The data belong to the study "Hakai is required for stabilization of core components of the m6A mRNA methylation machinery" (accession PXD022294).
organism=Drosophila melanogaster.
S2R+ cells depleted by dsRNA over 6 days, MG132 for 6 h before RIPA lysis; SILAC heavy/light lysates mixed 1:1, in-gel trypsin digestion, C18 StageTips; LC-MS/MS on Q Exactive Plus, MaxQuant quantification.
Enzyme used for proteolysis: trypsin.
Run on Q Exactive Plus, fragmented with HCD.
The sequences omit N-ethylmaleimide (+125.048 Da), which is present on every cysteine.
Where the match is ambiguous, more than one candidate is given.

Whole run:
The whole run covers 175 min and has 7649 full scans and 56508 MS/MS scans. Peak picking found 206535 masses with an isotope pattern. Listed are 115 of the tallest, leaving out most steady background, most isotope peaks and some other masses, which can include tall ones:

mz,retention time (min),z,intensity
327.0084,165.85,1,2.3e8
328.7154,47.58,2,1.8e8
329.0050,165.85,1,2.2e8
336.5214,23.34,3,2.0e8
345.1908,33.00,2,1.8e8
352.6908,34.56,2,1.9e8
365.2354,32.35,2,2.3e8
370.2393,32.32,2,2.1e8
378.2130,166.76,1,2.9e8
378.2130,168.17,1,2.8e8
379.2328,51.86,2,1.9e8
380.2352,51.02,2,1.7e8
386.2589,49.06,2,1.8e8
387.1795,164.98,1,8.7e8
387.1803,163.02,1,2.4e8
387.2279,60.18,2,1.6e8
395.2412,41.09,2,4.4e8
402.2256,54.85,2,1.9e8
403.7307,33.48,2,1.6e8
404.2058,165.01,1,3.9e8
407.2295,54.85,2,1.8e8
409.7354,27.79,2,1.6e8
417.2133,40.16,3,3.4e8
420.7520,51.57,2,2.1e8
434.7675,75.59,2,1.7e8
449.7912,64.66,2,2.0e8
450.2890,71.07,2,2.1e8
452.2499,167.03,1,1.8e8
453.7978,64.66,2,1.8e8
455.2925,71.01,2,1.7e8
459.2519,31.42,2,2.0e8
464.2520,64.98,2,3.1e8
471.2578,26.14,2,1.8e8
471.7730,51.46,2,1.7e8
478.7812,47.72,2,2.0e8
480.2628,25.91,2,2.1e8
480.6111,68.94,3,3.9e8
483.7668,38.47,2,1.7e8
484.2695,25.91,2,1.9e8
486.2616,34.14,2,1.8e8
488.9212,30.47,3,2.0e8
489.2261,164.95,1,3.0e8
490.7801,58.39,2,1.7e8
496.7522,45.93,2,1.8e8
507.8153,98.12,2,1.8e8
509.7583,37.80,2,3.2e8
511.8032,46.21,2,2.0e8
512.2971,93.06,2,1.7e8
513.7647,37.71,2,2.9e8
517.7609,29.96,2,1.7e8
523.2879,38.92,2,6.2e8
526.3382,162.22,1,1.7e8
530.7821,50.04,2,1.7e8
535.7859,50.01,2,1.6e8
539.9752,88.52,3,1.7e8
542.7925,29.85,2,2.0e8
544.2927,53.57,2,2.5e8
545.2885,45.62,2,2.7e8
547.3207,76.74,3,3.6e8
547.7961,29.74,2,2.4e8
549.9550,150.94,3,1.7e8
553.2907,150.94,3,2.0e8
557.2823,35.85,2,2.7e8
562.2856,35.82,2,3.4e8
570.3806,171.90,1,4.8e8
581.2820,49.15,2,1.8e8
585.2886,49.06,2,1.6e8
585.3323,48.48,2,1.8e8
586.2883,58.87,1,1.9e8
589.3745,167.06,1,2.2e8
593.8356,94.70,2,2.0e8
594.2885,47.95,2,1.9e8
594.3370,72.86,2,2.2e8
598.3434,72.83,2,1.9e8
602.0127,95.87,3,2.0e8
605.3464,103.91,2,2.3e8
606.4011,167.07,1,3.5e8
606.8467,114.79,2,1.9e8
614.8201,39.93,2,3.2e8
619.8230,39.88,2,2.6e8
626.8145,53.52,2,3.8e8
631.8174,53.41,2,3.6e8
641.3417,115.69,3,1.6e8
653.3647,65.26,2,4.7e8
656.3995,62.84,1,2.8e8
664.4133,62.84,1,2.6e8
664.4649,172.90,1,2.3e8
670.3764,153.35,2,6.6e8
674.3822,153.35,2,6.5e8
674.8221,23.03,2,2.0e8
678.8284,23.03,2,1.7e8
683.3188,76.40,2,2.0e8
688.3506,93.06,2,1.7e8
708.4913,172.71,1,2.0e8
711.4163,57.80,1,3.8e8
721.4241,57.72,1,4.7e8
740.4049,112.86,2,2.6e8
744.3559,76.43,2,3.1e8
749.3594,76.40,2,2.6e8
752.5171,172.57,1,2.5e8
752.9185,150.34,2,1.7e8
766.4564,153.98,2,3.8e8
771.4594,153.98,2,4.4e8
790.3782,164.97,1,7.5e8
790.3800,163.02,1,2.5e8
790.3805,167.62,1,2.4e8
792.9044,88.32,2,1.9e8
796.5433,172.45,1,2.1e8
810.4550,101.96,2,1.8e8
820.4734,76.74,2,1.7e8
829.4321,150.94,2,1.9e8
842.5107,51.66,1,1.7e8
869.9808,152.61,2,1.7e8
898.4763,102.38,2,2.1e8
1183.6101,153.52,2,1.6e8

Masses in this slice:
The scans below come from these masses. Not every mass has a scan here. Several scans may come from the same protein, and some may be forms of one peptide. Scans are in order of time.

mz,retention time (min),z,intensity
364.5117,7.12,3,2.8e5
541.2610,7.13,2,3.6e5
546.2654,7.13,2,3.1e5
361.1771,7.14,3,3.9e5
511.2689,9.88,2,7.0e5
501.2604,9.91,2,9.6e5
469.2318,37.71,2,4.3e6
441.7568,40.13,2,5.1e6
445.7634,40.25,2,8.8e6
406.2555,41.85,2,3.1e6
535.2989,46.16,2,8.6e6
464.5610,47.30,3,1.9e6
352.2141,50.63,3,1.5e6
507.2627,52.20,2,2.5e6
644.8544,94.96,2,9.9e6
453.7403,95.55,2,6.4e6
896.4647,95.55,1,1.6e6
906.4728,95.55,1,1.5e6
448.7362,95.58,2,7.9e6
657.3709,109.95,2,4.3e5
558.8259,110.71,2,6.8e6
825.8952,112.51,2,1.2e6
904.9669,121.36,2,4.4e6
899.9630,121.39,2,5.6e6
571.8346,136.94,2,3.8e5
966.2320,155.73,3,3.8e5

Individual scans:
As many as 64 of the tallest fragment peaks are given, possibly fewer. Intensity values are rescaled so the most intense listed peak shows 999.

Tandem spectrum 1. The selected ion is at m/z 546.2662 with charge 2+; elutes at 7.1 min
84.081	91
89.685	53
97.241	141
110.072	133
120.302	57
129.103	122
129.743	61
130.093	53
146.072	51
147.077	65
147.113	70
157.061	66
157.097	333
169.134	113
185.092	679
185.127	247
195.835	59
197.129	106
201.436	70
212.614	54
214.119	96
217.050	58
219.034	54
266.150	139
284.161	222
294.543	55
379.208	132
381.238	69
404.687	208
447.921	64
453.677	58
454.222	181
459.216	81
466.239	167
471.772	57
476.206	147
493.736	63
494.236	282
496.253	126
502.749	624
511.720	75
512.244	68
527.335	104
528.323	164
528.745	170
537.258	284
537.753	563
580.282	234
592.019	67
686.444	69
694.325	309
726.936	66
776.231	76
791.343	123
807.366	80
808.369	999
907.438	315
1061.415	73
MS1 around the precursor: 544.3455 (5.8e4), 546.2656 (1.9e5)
Best candidate: SPVNNNSGHR(+10), probability 99%
Explained peaks: 110.072 -> Imm-H; 157.097 -> a2; 169.134 -> int. PV-CO; 185.092 -> b2; 185.127 -> y1; 197.129 -> int. PV; 214.119 -> int. VN; 266.150 -> b3-H2O; 284.161 -> b3; 379.208 -> y3; 404.687 -> y7²⁺; 454.222 -> y8²⁺; 466.239 -> y4; 494.236 -> b5-H2O; 502.749 -> y9²⁺; 512.244 -> b5; 537.258 -> parent-H2O²⁺; 537.753 -> parent-NH3²⁺; 580.282 -> y5; 694.325 -> y6; 791.343 -> y7-NH3; 808.369 -> y7; 907.438 -> y8

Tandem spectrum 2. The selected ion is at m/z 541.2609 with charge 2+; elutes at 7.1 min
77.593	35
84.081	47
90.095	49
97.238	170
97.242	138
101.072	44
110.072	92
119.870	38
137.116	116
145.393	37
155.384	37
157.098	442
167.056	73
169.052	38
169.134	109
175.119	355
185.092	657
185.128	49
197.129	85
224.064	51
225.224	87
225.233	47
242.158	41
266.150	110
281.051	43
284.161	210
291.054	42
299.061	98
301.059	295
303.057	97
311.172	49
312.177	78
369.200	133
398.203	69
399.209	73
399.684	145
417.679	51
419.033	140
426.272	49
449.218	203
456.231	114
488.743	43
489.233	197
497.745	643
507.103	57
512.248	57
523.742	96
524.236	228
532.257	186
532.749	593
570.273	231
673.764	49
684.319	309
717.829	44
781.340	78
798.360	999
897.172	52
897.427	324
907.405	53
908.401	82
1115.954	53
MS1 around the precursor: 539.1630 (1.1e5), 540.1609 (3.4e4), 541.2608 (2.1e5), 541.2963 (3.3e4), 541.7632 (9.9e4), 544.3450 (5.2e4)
Against scan 1, the neutral mass is about 10.01 Da lighter. Recurring here: scan 1's b2, b3 and b5. Moved by the same mass: scan 1's y1 to 175.119, y3 to 369.200, y4 to 456.231, y5 to 570.273, y6 to 684.319.
Best candidate: SPVNNNSGHR, probability 99%
Explained peaks: 110.072 -> Imm-H; 157.098 -> a2; 169.134 -> int. PV-CO; 175.119 -> y1; 185.092 -> b2; 197.129 -> int. PV; 266.150 -> b3-H2O; 284.161 -> b3; 311.172 -> int. PVN; 312.177 -> y2; 369.200 -> y3; 398.203 -> b4; 399.684 -> y7²⁺; 449.218 -> y8²⁺; 456.231 -> y4; 488.743 -> y9-H2O²⁺; 489.233 -> y9-NH3²⁺; 497.745 -> y9²⁺; 512.248 -> b5; 532.257 -> parent-H2O²⁺; 532.749 -> parent-NH3²⁺; 570.273 -> y5; 684.319 -> y6; 781.340 -> y7-NH3; 798.360 -> y7; 897.427 -> y8; 907.405 -> b9

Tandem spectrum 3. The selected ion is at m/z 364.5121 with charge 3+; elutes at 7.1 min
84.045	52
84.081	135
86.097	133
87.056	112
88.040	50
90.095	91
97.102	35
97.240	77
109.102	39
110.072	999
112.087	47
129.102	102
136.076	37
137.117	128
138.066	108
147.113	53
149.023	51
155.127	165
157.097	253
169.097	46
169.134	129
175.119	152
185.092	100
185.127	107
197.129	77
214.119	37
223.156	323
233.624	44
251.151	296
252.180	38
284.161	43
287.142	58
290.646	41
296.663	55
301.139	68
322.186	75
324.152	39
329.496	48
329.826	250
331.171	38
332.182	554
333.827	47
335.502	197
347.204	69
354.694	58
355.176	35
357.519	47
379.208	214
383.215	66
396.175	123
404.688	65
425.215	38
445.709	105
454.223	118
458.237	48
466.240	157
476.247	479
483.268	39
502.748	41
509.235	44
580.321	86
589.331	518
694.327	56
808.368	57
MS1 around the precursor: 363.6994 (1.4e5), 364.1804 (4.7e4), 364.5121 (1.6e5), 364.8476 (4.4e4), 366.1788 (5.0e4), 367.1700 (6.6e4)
The same neutral mass as scan 1, in a different charge state and at about the same time. Shared peaks include scan 1's y1, y3, y4, y6, y7, y7²⁺, y8²⁺ and y9²⁺.
Best candidate: SPVNNNSGHR(+10), probability 99%
Explained peaks: 87.056 -> Imm-N; 110.072 -> Imm-H; 157.097 -> a2; 185.092 -> b2; 185.127 -> y1; 233.624 -> y4²⁺; 284.161 -> b3; 290.646 -> y5²⁺; 322.186 -> y2; 335.502 -> y9³⁺; 379.208 -> y3; 396.175 -> y7-NH3²⁺; 404.688 -> y7²⁺; 425.215 -> int. PVNN; 445.709 -> y8-NH3²⁺; 454.223 -> y8²⁺; 466.240 -> y4; 502.748 -> y9²⁺; 694.327 -> y6; 808.368 -> y7

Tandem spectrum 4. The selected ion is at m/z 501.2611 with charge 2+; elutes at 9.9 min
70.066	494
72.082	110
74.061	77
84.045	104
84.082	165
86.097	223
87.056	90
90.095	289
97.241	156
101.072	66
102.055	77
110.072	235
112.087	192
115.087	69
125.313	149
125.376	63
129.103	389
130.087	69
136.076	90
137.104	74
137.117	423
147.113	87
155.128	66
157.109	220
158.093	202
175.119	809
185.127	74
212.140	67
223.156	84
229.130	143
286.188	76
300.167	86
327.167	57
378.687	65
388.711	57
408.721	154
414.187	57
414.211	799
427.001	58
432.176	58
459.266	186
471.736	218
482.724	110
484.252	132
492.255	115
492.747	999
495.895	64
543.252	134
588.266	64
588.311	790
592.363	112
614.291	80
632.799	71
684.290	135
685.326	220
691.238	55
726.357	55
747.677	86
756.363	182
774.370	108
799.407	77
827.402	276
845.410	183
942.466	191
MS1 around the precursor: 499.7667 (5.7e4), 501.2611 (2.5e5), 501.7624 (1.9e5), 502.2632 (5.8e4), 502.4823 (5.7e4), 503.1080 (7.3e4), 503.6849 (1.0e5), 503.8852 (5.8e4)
Best candidate: RAADEAAAAR, probability 99%
Explained peaks: 84.045 -> Imm-E-H2O; 102.055 -> Imm-E; 112.087 -> Imm-R-NH3; 157.109 -> y1-H2O; 158.093 -> y1-NH3; 175.119 -> y1; 229.130 -> y2-NH3; 300.167 -> y3-NH3; 378.687 -> b8²⁺; 414.211 -> b4; 459.266 -> y5; 492.255 -> parent-H2O²⁺; 492.747 -> parent-NH3²⁺; 543.252 -> b5; 588.311 -> y6; 614.291 -> b6; 685.326 -> b7; 756.363 -> b8; 774.370 -> y8; 799.407 -> a9; 827.402 -> b9; 845.410 -> y9

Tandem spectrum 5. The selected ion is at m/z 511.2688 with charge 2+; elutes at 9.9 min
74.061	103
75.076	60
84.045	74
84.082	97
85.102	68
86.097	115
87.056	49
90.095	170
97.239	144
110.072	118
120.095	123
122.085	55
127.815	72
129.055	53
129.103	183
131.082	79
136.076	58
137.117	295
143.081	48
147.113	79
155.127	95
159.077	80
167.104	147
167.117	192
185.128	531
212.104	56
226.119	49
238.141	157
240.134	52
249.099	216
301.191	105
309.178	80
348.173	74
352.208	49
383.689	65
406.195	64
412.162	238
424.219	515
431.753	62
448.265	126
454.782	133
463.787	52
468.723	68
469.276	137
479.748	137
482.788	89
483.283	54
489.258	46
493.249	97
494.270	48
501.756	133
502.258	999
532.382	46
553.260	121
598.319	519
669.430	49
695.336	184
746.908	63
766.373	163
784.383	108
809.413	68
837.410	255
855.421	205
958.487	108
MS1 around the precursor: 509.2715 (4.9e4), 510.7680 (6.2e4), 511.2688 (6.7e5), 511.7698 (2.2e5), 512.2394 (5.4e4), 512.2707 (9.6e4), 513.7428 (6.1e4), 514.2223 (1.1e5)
Best candidate: R(+10)AADEAAAAR(+10), probability 99%
Explained peaks: 84.045 -> Imm-E-H2O; 143.081 -> int. AA; 167.117 -> y1-H2O; 185.128 -> y1; 348.173 -> b7²⁺; 383.689 -> b8²⁺; 424.219 -> b4; 469.276 -> y5; 553.260 -> b5; 598.319 -> y6; 695.336 -> b7; 766.373 -> b8; 784.383 -> y8; 809.413 -> a9; 837.410 -> b9; 855.421 -> y9

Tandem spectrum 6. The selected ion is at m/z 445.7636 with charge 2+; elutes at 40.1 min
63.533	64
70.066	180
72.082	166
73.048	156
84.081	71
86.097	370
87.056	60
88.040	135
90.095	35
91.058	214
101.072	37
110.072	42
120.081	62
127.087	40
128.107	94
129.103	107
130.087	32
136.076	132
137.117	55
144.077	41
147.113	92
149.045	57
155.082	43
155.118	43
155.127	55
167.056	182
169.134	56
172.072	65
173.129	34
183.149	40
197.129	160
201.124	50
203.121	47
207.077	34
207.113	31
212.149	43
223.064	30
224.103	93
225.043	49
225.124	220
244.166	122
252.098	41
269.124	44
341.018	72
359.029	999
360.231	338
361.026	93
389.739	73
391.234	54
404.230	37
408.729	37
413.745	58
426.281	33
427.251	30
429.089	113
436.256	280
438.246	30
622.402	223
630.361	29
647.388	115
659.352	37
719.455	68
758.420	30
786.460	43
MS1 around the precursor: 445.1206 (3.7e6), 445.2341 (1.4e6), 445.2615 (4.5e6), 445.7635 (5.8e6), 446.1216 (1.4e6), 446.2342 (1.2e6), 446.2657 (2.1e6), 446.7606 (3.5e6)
Best candidate: NGPPVTLGK(+8), probability 98%
Explained peaks: 70.066 -> Imm-P; 72.082 -> Imm-V; 86.097 -> Imm-L/I; 87.056 -> a1; 137.117 -> y1-H2O; 144.077 -> a2; 155.127 -> y1; 172.072 -> b2; 212.149 -> y2; 252.098 -> b3-NH3; 269.124 -> b3; 360.231 -> y7²⁺; 426.281 -> y4; 622.402 -> y6; 719.455 -> y7

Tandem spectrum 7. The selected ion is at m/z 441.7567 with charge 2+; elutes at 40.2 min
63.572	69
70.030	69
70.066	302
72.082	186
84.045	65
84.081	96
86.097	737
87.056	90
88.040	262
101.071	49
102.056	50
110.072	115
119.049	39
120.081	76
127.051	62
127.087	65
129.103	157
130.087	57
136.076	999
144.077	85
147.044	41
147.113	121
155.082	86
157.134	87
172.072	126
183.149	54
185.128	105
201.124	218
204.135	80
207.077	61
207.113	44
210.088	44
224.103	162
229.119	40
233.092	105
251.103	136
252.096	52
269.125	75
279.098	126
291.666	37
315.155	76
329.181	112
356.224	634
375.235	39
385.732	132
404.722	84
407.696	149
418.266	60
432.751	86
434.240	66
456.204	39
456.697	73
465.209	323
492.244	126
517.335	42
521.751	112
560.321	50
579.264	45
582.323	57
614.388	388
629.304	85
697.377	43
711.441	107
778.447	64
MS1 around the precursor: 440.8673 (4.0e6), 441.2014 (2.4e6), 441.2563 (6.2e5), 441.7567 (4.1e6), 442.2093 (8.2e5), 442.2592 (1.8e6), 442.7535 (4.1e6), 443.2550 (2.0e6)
Relative to scan 6, the neutral mass is about 8.01 Da lighter. The peaks in common include scan 6's b2 and b3. Shifted by that mass: scan 6's y1 to 147.113, y2 to 204.135, y4 to 418.266, y6 to 614.388, y7 to 711.441.
Best candidate: NGPPVTLGK, probability 99%
Explained peaks: 70.066 -> Imm-P; 72.082 -> Imm-V; 84.081 -> Imm-K-NH3; 86.097 -> Imm-L/I; 87.056 -> a1; 127.087 -> int. GP-CO; 129.103 -> y1-H2O; 130.087 -> y1-NH3; 144.077 -> a2; 147.113 -> y1; 155.082 -> int. GP; 172.072 -> b2; 201.124 -> y4-NH3²⁺; 204.135 -> y2; 252.096 -> b3-NH3; 269.125 -> b3; 356.224 -> y7²⁺; 418.266 -> y4; 432.751 -> parent-H2O²⁺; 517.335 -> y5; 614.388 -> y6; 711.441 -> y7

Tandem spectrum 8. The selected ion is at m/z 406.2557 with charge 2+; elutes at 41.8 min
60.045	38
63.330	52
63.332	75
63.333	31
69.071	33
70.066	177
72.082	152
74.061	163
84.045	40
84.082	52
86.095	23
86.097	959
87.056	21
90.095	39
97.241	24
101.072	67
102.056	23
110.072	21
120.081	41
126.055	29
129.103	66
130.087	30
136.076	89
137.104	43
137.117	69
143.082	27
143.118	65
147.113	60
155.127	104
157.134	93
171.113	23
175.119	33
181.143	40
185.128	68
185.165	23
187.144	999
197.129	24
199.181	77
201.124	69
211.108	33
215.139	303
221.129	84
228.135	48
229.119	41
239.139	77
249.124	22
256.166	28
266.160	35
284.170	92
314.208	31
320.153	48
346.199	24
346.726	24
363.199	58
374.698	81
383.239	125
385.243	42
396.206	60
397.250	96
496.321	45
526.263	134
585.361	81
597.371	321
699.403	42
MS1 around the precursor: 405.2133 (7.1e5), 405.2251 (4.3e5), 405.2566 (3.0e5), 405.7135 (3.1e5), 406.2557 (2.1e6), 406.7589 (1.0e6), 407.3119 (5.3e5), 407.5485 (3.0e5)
Best candidate: TLSIHLK, probability 70%
Explained peaks: 60.045 -> Imm-S; 74.061 -> a1; 84.082 -> Imm-K-NH3; 86.097 -> Imm-L/I; 110.072 -> Imm-H; 129.103 -> y1-H2O; 130.087 -> y1-NH3; 147.113 -> y1; 187.144 -> a2; 197.129 -> b2-H2O; 201.124 -> int. LS; 215.139 -> b2; 314.208 -> int. LSI; 346.726 -> y6-H2O²⁺; 397.250 -> y3; 597.371 -> y5

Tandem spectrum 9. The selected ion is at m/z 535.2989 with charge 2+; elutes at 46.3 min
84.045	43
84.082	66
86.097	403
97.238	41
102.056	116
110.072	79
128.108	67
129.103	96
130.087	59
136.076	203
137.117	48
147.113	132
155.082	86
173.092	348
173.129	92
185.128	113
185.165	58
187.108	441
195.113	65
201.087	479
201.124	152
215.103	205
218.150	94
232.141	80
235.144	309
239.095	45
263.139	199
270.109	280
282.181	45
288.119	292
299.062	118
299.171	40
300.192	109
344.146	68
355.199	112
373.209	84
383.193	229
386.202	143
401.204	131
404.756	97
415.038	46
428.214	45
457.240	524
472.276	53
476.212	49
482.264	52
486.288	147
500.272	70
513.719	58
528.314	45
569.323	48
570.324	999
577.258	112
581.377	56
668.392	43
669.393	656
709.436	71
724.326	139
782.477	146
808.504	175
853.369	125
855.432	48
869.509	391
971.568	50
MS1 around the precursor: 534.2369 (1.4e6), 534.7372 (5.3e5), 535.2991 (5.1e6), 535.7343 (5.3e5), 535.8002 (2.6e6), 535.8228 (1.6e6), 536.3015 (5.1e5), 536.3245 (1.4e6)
Best candidate: AESLVIASNR(+10), probability 99%
Explained peaks: 84.045 -> Imm-E-H2O; 86.097 -> Imm-L/I; 102.056 -> Imm-E; 173.092 -> a2; 173.129 -> int. SL-CO; 185.128 -> y1; 201.087 -> b2; 201.124 -> int. SL; 270.109 -> b3-H2O; 282.181 -> int. SLV-H2O; 288.119 -> b3; 299.171 -> y2; 300.192 -> int. SLV; 373.209 -> a4; 383.193 -> b4-H2O; 386.202 -> y3; 401.204 -> b4; 457.240 -> y4; 472.276 -> a5; 482.264 -> b5-H2O; 500.272 -> b5; 570.324 -> y5; 669.393 -> y6; 782.477 -> y7; 869.509 -> y8

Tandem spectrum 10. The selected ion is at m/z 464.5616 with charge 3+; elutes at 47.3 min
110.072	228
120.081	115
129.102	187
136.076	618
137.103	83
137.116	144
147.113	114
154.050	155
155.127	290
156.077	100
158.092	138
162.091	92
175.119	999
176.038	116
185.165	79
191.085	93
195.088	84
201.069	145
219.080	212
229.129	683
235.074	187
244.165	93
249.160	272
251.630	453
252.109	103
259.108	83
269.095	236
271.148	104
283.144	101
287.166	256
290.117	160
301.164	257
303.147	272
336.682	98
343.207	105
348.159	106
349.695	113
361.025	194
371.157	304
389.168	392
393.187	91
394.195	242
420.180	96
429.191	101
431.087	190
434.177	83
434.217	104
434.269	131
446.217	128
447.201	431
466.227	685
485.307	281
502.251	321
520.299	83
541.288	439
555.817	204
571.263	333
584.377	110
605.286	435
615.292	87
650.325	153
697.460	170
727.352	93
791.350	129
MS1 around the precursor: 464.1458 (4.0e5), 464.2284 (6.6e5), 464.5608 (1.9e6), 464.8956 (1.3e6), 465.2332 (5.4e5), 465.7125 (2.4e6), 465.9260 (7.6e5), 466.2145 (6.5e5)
Best candidate: HNHLVADPWM(ox)R, probability 99%
Explained peaks: 110.072 -> Imm-H; 158.092 -> y1-NH3; 175.119 -> y1; 195.088 -> b3²⁺; 251.630 -> b4²⁺; 252.109 -> b2; 271.148 -> y4-CH4SO²⁺; 301.164 -> b5²⁺; 303.147 -> y4²⁺; 336.682 -> b6²⁺; 371.157 -> b3-H2O; 389.168 -> b3; 394.195 -> b7²⁺; 502.251 -> b4; 541.288 -> y4-CH4SO; 605.286 -> y4; 727.352 -> y6-CH4SO; 791.350 -> y6

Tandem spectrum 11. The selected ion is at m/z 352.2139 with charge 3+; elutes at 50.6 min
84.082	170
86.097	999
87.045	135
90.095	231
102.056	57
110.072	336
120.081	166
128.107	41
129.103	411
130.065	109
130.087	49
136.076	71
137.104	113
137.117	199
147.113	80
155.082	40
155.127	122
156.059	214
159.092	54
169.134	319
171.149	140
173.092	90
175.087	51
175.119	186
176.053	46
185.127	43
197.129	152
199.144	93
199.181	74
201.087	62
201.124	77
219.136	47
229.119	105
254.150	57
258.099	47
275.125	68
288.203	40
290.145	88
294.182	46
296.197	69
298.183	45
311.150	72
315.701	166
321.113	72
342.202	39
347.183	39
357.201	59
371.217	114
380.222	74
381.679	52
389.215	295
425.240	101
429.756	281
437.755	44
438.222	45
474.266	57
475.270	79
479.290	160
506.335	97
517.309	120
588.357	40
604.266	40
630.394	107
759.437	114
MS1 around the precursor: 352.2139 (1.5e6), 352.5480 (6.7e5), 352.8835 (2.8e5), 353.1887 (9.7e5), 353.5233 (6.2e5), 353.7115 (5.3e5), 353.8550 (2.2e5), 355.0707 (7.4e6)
Best candidate: PVVELKVDR, probability 99%
Explained peaks: 84.082 -> Imm-K-NH3; 86.097 -> Imm-L/I; 102.056 -> Imm-E; 169.134 -> a2; 171.149 -> int. VV-CO; 175.119 -> y1; 197.129 -> b2; 199.144 -> int. VV; 201.124 -> int. VE-CO; 229.119 -> int. VE; 290.145 -> y2; 296.197 -> b3; 315.701 -> y5²⁺; 342.202 -> int. VEL; 371.217 -> y6-H2O²⁺; 380.222 -> y6²⁺; 389.215 -> y3; 425.240 -> b4; 429.756 -> y7²⁺; 479.290 -> y8²⁺; 517.309 -> y4; 630.394 -> y5; 759.437 -> y6

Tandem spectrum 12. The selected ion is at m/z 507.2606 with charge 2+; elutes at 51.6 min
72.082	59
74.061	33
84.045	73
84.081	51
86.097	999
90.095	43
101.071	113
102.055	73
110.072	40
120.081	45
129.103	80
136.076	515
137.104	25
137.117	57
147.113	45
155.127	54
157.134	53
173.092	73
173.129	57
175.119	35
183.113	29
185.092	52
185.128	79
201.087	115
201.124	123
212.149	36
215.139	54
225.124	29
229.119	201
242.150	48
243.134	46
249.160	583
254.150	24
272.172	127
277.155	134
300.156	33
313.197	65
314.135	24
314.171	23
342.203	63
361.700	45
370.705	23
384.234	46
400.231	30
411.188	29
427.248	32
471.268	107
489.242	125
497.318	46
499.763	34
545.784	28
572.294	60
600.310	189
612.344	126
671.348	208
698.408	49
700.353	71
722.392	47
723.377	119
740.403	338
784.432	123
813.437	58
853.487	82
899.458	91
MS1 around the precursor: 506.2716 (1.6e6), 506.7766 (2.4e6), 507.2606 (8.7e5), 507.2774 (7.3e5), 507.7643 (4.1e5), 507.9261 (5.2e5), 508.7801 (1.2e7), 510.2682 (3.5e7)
Best candidate: AEIQNWPR, probability 90%
Explained peaks: 84.045 -> Imm-E-H2O; 86.097 -> Imm-L/I; 101.071 -> Imm-Q; 102.055 -> Imm-E; 173.092 -> a2; 175.119 -> y1; 201.087 -> b2; 272.172 -> y2; 314.171 -> b3; 572.294 -> y4; 700.353 -> y5; 813.437 -> y6
Apparently also in the isolation window: IDLAEAQPR, charge 2, m/z 506.78; its peaks: 229.119 -> b2; 342.203 -> b3; 400.231 -> y3; 471.268 -> y4; 600.310 -> y5; 671.348 -> y6; 784.432 -> y7; 899.458 -> y8

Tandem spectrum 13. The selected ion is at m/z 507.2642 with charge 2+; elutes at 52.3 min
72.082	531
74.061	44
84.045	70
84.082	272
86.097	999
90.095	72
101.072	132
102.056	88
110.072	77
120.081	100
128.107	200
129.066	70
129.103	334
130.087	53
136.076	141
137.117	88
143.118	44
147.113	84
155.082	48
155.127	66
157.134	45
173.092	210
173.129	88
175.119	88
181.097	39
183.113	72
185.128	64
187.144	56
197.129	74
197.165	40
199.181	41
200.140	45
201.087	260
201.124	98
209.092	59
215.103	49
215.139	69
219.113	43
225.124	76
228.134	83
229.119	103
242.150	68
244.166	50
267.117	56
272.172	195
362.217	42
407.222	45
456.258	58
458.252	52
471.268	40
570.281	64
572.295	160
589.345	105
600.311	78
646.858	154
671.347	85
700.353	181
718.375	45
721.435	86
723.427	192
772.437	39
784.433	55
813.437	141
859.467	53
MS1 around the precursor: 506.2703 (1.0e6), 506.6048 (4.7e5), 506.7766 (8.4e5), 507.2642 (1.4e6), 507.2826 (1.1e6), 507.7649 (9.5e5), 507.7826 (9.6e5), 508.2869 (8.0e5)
The same precursor as scan 12. The peaks in common include scan 12's b2, y1, y2, y4, y5 and y6.
Best candidate: AEIQNWPR, probability 99%
Explained peaks: 84.045 -> Imm-E-H2O; 86.097 -> Imm-L/I; 101.072 -> Imm-Q; 102.056 -> Imm-E; 173.092 -> a2; 175.119 -> y1; 201.087 -> b2; 272.172 -> y2; 407.222 -> y6²⁺; 458.252 -> y3; 572.295 -> y4; 700.353 -> y5; 813.437 -> y6
Apparently also in the isolation window: IDLAEAQPR, charge 2, m/z 506.78; its peaks: 229.119 -> b2; 471.268 -> y4; 600.311 -> y5; 671.347 -> y6; 784.433 -> y7

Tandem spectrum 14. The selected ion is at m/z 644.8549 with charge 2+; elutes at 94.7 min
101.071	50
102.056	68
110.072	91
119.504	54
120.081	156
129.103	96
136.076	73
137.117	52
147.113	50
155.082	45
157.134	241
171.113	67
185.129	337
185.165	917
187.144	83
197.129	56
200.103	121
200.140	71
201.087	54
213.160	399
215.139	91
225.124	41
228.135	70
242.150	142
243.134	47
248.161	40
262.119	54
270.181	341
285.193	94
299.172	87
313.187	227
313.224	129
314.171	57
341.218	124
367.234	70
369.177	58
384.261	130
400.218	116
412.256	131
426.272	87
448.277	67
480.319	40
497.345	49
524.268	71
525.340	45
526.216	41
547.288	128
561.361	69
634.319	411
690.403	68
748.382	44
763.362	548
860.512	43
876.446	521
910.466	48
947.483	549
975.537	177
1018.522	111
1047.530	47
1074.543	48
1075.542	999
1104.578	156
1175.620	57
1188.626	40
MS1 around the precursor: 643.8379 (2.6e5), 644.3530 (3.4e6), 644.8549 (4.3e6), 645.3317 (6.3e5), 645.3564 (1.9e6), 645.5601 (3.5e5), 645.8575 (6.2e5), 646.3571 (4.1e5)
Best candidate: LAEN(deam)GLELSLTK, probability 90%
Explained peaks: 102.056 -> Imm-E; 129.103 -> y1-H2O; 147.113 -> y1; 157.134 -> a2; 185.129 -> b2; 248.161 -> y2; 314.171 -> b3; 448.277 -> y4; 561.361 -> y5; 690.403 -> y6; 860.512 -> y8; 975.537 -> y9; 1104.578 -> y10; 1175.620 -> y11

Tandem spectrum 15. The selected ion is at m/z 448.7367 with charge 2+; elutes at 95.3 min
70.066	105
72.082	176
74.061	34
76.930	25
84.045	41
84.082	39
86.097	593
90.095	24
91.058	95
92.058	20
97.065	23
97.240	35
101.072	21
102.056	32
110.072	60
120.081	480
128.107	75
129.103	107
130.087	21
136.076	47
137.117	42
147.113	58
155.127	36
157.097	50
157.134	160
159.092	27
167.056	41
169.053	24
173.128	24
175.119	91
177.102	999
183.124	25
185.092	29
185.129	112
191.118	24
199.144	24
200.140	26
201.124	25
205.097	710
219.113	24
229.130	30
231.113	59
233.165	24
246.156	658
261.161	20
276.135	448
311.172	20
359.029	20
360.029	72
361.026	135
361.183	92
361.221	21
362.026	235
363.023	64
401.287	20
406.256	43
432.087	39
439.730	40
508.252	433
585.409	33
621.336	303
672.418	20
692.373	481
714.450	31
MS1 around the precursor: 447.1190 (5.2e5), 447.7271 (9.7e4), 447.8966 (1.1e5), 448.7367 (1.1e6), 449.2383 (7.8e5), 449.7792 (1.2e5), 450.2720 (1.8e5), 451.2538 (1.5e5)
Best candidate: GFALFDAR, probability 99%
Explained peaks: 86.097 -> Imm-L/I; 120.081 -> Imm-F; 157.134 -> int. AL-CO; 175.119 -> y1; 177.102 -> a2; 185.129 -> int. AL; 191.118 -> int. FA-CO; 205.097 -> b2; 219.113 -> int. FA; 229.130 -> y2-NH3; 233.165 -> int. LF-CO; 246.156 -> y2; 261.161 -> int. LF; 276.135 -> b3; 311.172 -> y5²⁺; 361.183 -> y3; 439.730 -> parent-H2O²⁺; 508.252 -> y4; 621.336 -> y5; 692.373 -> y6

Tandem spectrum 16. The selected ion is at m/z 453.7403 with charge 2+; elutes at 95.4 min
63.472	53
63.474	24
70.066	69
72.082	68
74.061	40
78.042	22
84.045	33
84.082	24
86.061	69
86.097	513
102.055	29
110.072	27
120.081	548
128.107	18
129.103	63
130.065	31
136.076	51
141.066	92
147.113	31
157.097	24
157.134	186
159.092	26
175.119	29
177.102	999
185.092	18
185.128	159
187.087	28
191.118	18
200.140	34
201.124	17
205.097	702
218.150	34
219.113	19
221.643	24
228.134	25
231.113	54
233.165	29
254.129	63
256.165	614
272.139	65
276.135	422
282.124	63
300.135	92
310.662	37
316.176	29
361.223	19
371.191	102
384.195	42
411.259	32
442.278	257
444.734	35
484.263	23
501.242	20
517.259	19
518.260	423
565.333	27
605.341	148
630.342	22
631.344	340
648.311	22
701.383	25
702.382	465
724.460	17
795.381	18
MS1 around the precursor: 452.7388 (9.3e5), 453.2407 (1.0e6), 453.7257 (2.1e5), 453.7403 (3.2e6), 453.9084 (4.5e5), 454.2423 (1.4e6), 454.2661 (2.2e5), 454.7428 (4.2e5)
Compared with scan 15, the neutral mass is about 10.01 Da heavier. Shared peaks include that scan's b2 and b3. Moved by the same mass: scan 15's y1 to 185.128, y2 to 256.165, y3 to 371.191, y4 to 518.260, y5 to 631.344.
Best candidate: GFALFDAR(+10), probability 99%
Explained peaks: 86.097 -> Imm-L/I; 120.081 -> Imm-F; 177.102 -> a2; 185.128 -> y1; 187.087 -> b2-H2O; 191.118 -> int. FA-CO; 205.097 -> b2; 219.113 -> int. FA; 256.165 -> y2; 276.135 -> b3; 316.176 -> y5²⁺; 371.191 -> y3; 444.734 -> parent-H2O²⁺; 518.260 -> y4; 631.344 -> y5; 702.382 -> y6

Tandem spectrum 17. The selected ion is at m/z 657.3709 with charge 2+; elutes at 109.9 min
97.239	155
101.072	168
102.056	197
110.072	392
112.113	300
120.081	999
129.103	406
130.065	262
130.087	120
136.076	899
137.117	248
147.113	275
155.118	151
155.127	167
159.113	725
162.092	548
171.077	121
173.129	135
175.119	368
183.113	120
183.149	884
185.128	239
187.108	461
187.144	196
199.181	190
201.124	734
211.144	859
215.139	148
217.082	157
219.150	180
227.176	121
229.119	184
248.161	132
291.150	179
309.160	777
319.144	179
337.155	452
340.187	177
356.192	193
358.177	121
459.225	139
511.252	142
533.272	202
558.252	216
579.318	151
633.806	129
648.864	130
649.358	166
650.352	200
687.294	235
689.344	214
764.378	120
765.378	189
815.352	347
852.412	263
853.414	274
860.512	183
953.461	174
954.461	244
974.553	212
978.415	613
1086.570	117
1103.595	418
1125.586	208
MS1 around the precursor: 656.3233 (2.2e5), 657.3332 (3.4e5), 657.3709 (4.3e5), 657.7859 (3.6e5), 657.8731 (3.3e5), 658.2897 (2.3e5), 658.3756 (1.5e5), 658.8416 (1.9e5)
Against scan 14, this peptide measures about 25.03 Da heavier. The peaks in common include scan 14's y1, y2 and y8.
Best candidate: (+26)-LAENGLELSLTK, probability 85%
Explained peaks: 102.056 -> Imm-E; 112.113 -> a1; 129.103 -> y1-H2O; 130.087 -> y1-NH3; 147.113 -> y1; 183.149 -> a2; 211.144 -> b2; 248.161 -> y2; 340.187 -> b3; 511.252 -> b5; 648.864 -> parent-NH3²⁺; 860.512 -> y8; 974.553 -> y9; 1086.570 -> y10-NH3; 1103.595 -> y10

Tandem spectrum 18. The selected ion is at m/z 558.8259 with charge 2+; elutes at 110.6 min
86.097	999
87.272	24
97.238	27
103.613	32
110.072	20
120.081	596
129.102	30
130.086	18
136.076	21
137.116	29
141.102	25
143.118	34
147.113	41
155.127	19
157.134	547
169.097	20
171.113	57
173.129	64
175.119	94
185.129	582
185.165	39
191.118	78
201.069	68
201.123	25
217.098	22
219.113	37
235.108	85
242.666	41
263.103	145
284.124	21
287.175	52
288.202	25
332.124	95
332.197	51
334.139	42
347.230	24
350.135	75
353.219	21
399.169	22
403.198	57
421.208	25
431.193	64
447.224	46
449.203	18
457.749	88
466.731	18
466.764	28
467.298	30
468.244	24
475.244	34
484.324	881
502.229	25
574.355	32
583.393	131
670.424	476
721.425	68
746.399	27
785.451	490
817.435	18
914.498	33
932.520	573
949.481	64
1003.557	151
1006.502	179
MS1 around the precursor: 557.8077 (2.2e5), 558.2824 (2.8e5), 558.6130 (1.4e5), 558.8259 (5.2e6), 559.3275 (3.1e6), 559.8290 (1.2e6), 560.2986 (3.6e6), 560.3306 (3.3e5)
Best candidate: LAFDSVPVLR, probability 99%
Explained peaks: 86.097 -> Imm-L/I; 120.081 -> Imm-F; 157.134 -> a2; 175.119 -> y1; 185.129 -> b2; 191.118 -> int. AF-CO; 219.113 -> int. AF; 235.108 -> int. FD-CO; 263.103 -> int. FD; 288.202 -> y2; 332.124 -> int. FDS-H2O; 332.197 -> b3; 334.139 -> int. AFD; 350.135 -> int. FDS; 447.224 -> b4; 449.203 -> int. FDSV; 466.764 -> y8²⁺; 467.298 -> y4-NH3; 484.324 -> y4; 583.393 -> y5; 670.424 -> y6; 785.451 -> y7; 932.520 -> y8; 1003.557 -> y9

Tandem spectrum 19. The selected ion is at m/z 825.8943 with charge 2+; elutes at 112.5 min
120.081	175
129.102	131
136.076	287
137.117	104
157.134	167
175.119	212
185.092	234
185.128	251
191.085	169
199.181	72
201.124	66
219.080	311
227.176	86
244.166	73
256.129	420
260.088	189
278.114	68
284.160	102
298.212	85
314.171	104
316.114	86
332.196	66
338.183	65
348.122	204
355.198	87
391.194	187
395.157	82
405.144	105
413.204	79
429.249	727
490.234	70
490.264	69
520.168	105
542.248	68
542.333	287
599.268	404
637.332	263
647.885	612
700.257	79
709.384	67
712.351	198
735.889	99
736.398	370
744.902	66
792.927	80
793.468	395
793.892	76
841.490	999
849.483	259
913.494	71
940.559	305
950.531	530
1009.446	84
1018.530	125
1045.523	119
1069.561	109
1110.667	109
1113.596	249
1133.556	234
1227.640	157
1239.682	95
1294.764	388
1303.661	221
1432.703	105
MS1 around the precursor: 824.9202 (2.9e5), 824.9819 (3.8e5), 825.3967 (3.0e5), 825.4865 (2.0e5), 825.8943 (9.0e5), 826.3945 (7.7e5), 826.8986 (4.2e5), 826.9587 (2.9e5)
Best candidate: SGDYNYTIVFVSER with an M+1 precursor, probability 99%
Explained peaks: 120.081 -> Imm-F; 136.076 -> Imm-Y; 175.119 -> y1; 260.088 -> b3; 391.194 -> y3; 405.144 -> b4-H2O; 490.264 -> y4; 520.168 -> b5-NH3; 637.332 -> y5; 700.257 -> b6; 736.398 -> y6; 849.483 -> y7; 950.531 -> y8; 1113.596 -> y9; 1227.640 -> y10

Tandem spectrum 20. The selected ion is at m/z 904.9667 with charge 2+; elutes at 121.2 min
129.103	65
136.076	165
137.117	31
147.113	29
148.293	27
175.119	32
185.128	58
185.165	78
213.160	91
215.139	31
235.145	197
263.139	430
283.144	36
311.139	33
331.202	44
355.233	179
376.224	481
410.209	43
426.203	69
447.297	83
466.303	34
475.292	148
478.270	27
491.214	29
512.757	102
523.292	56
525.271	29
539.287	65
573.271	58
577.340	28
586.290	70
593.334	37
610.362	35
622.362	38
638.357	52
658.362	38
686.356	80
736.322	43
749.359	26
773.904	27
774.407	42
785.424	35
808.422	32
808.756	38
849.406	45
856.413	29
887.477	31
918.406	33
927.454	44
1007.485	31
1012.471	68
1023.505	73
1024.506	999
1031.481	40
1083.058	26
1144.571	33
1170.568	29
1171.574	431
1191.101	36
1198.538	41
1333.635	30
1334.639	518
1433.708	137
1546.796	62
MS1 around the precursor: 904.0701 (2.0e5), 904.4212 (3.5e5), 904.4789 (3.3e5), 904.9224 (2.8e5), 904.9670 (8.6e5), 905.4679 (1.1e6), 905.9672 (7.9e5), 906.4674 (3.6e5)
Best candidate: YVLVYFPANNSADGLR(+10), probability 99%
Explained peaks: 136.076 -> Imm-Y; 185.128 -> y1; 185.165 -> int. VL-CO; 213.160 -> int. VL; 235.145 -> a2; 263.139 -> b2; 283.144 -> int. YF-CO; 311.139 -> int. YF; 355.233 -> y3; 376.224 -> b3; 410.209 -> int. VYF; 447.297 -> a4; 475.292 -> b4; 512.757 -> y10²⁺; 523.292 -> y5-H2O; 586.290 -> y11²⁺; 610.362 -> a5; 638.357 -> b5; 773.904 -> y14²⁺; 774.407 -> y14²⁺ iso1; 785.424 -> b6; 856.413 -> y8; 927.454 -> y9; 1007.485 -> y10-NH3; 1024.506 -> y10; 1171.574 -> y11; 1334.639 -> y12; 1433.708 -> y13; 1546.796 -> y14

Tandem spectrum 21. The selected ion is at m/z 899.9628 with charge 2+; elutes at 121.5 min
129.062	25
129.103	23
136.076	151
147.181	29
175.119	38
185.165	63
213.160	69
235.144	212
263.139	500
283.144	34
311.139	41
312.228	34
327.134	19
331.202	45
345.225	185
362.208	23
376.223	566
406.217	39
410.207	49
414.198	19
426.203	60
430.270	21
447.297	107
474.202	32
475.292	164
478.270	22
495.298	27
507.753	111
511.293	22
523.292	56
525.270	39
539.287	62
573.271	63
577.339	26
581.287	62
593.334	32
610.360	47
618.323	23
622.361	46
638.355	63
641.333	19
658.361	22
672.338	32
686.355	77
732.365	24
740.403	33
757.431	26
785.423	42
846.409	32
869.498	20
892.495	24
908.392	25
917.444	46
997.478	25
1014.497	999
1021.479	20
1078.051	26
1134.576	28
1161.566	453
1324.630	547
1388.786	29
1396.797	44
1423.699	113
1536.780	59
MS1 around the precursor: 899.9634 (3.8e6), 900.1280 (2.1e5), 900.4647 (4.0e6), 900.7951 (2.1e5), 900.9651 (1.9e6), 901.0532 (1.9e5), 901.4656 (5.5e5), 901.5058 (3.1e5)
Compared with scan 20, this peptide measures about 10.01 Da lighter. Shared peaks include that scan's b2, b3, b4, b5 and b6. Moved by the same mass: that scan's y1 to 175.119, y3 to 345.225, y8 to 846.409, y9 to 917.444, y10 to 1014.497.
Best candidate: YVLVYFPANNSADGLR, probability 99%
Explained peaks: 136.076 -> Imm-Y; 175.119 -> y1; 185.165 -> int. VL-CO; 213.160 -> int. VL; 235.144 -> a2; 263.139 -> b2; 283.144 -> int. YF-CO; 311.139 -> int. YF; 312.228 -> int. VLV; 345.225 -> y3; 376.223 -> b3; 410.207 -> int. VYF; 447.297 -> a4; 475.292 -> b4; 507.753 -> y10²⁺; 523.292 -> int. LVYF; 581.287 -> y11²⁺; 610.360 -> a5; 618.323 -> y6; 638.355 -> b5; 732.365 -> y7; 757.431 -> a6; 785.423 -> b6; 846.409 -> y8; 917.444 -> y9; 997.478 -> y10-NH3; 1014.497 -> y10; 1161.566 -> y11; 1324.630 -> y12; 1423.699 -> y13; 1536.780 -> y14

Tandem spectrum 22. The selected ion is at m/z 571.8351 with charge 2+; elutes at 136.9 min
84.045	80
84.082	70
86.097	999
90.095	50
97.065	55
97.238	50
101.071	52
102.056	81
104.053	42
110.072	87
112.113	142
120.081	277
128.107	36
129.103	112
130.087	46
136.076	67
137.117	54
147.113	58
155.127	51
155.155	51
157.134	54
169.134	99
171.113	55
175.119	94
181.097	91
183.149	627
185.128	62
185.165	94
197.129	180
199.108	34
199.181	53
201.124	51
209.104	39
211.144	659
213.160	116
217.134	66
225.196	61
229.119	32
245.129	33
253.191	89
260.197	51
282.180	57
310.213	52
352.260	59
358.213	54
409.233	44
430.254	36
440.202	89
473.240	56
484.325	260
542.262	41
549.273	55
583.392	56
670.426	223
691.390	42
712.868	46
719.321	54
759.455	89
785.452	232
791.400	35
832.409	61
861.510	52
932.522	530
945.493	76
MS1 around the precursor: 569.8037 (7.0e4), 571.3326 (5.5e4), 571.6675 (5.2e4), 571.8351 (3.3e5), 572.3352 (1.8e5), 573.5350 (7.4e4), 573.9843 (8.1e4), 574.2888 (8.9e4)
Against scan 18, the neutral mass is about 26.02 Da heavier. The peaks in common include scan 18's y1, y4, y5, y6, y7 and y8. Moved by the same mass: that scan's b2 to 211.144, b3 to 358.213, b4 to 473.240.
Best candidate: (+26)-LAFDSVPVLR, probability 80%
Explained peaks: 86.097 -> Imm-L/I; 112.113 -> a1; 120.081 -> Imm-F; 169.134 -> int. VP-CO; 175.119 -> y1; 183.149 -> a2; 185.165 -> int. VL-CO; 197.129 -> int. VP; 211.144 -> b2; 213.160 -> int. VL; 310.213 -> int. PVL; 358.213 -> b3; 473.240 -> b4; 484.325 -> y4; 542.262 -> b5-H2O; 583.392 -> y5; 670.426 -> y6; 785.452 -> y7; 932.522 -> y8

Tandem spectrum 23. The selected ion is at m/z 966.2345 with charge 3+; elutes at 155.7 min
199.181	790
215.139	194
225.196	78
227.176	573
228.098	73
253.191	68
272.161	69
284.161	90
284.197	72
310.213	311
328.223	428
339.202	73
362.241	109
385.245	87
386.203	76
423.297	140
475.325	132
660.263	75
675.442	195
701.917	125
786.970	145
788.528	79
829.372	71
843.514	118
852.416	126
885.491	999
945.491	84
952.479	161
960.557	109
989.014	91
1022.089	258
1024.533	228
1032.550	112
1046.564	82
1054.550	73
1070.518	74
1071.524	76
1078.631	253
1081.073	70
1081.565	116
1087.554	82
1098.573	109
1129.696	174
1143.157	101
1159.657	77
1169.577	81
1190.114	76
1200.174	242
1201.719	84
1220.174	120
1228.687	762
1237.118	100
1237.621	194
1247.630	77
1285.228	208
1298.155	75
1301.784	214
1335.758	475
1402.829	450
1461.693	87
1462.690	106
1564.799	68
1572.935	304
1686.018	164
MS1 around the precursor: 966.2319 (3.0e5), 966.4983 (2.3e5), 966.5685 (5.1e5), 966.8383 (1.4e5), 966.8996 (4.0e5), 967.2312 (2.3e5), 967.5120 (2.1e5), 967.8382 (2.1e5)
Best candidate: LITLGNEIDEILGITTANNLITVLSKK, probability 90%
Explained peaks: 199.181 -> a2; 215.139 -> int. IT; 227.176 -> b2; 272.161 -> int. TLG; 284.197 -> int. ILG; 310.213 -> b3-H2O; 328.223 -> b3; 362.241 -> y3; 385.245 -> int. ITLG; 386.203 -> int. TLGN; 423.297 -> b4-H2O; 475.325 -> y4; 675.442 -> y6; 701.917 -> y13²⁺; 786.970 -> y15²⁺; 788.528 -> y7; 843.514 -> y16²⁺; 960.557 -> parent-NH3³⁺; 1022.089 -> y19²⁺; 1078.631 -> y20²⁺; 1098.573 -> b10; 1129.696 -> y10; 1143.157 -> y21²⁺; 1200.174 -> y22²⁺; 1220.174 -> y23-NH3²⁺; 1228.687 -> y23²⁺; 1285.228 -> y24²⁺; 1301.784 -> y12; 1335.758 -> y25²⁺; 1402.829 -> y13; 1572.935 -> y15; 1686.018 -> y16

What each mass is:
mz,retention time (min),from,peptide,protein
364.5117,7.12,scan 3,SPVNNNSGHR(+10),HSP20
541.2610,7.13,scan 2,SPVNNNSGHR,HSP20
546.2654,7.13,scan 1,SPVNNNSGHR(+10),HSP20
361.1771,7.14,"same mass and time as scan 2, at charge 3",SPVNNNSGHR,HSP20
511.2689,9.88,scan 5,R(+10)AADEAAAAR(+10),HSP20
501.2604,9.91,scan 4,RAADEAAAAR,HSP20
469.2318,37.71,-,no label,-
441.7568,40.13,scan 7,NGPPVTLGK,HSP20
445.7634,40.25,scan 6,NGPPVTLGK(+8),HSP20
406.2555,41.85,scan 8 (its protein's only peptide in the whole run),TLSIHLK (uncertain),"coil, if the peptide is right (rests on one peptide)"
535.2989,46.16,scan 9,AESLVIASNR(+10),HSP20
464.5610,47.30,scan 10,HNHLVADPWM(ox)R,HSP20
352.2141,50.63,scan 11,PVVELKVDR,HSP20
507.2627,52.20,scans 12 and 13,AEIQNWPR,HSP20
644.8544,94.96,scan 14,LAEN(deam)GLELSLTK,HSP20
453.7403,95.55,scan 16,GFALFDAR(+10),HSP20
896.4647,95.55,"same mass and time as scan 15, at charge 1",GFALFDAR,HSP20
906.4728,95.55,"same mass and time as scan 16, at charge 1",GFALFDAR(+10),HSP20
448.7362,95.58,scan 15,GFALFDAR,HSP20
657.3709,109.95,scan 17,(+26)-LAENGLELSLTK,HSP20
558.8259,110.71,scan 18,LAFDSVPVLR,HSP20
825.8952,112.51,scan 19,SGDYNYTIVFVSER with an M+1 precursor,HSP20
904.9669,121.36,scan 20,YVLVYFPANNSADGLR(+10),HSP20
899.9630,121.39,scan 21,YVLVYFPANNSADGLR,HSP20
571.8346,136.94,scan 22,(+26)-LAFDSVPVLR (uncertain),"HSP20, if the peptide is right"
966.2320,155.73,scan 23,LITLGNEIDEILGITTANNLITVLSKK,HSP20

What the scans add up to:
- Scans 1, 2, 3, 4, 5, 6, 7, 9, 10, 11, 12, 13, 14, 15, 16, 17, 18, 19, 20, 21 and 23: 13 peptides of NudC domain-containing protein 1 (HSP20, Q9VYT5). These scans cover residues 2-10, 22-31, 59-69, 115-128, 161-178, 250-259, 268-277, 356-375, 518-533, 536-544 and 547-573 of its 580 residues. Scan 22 may belong here too.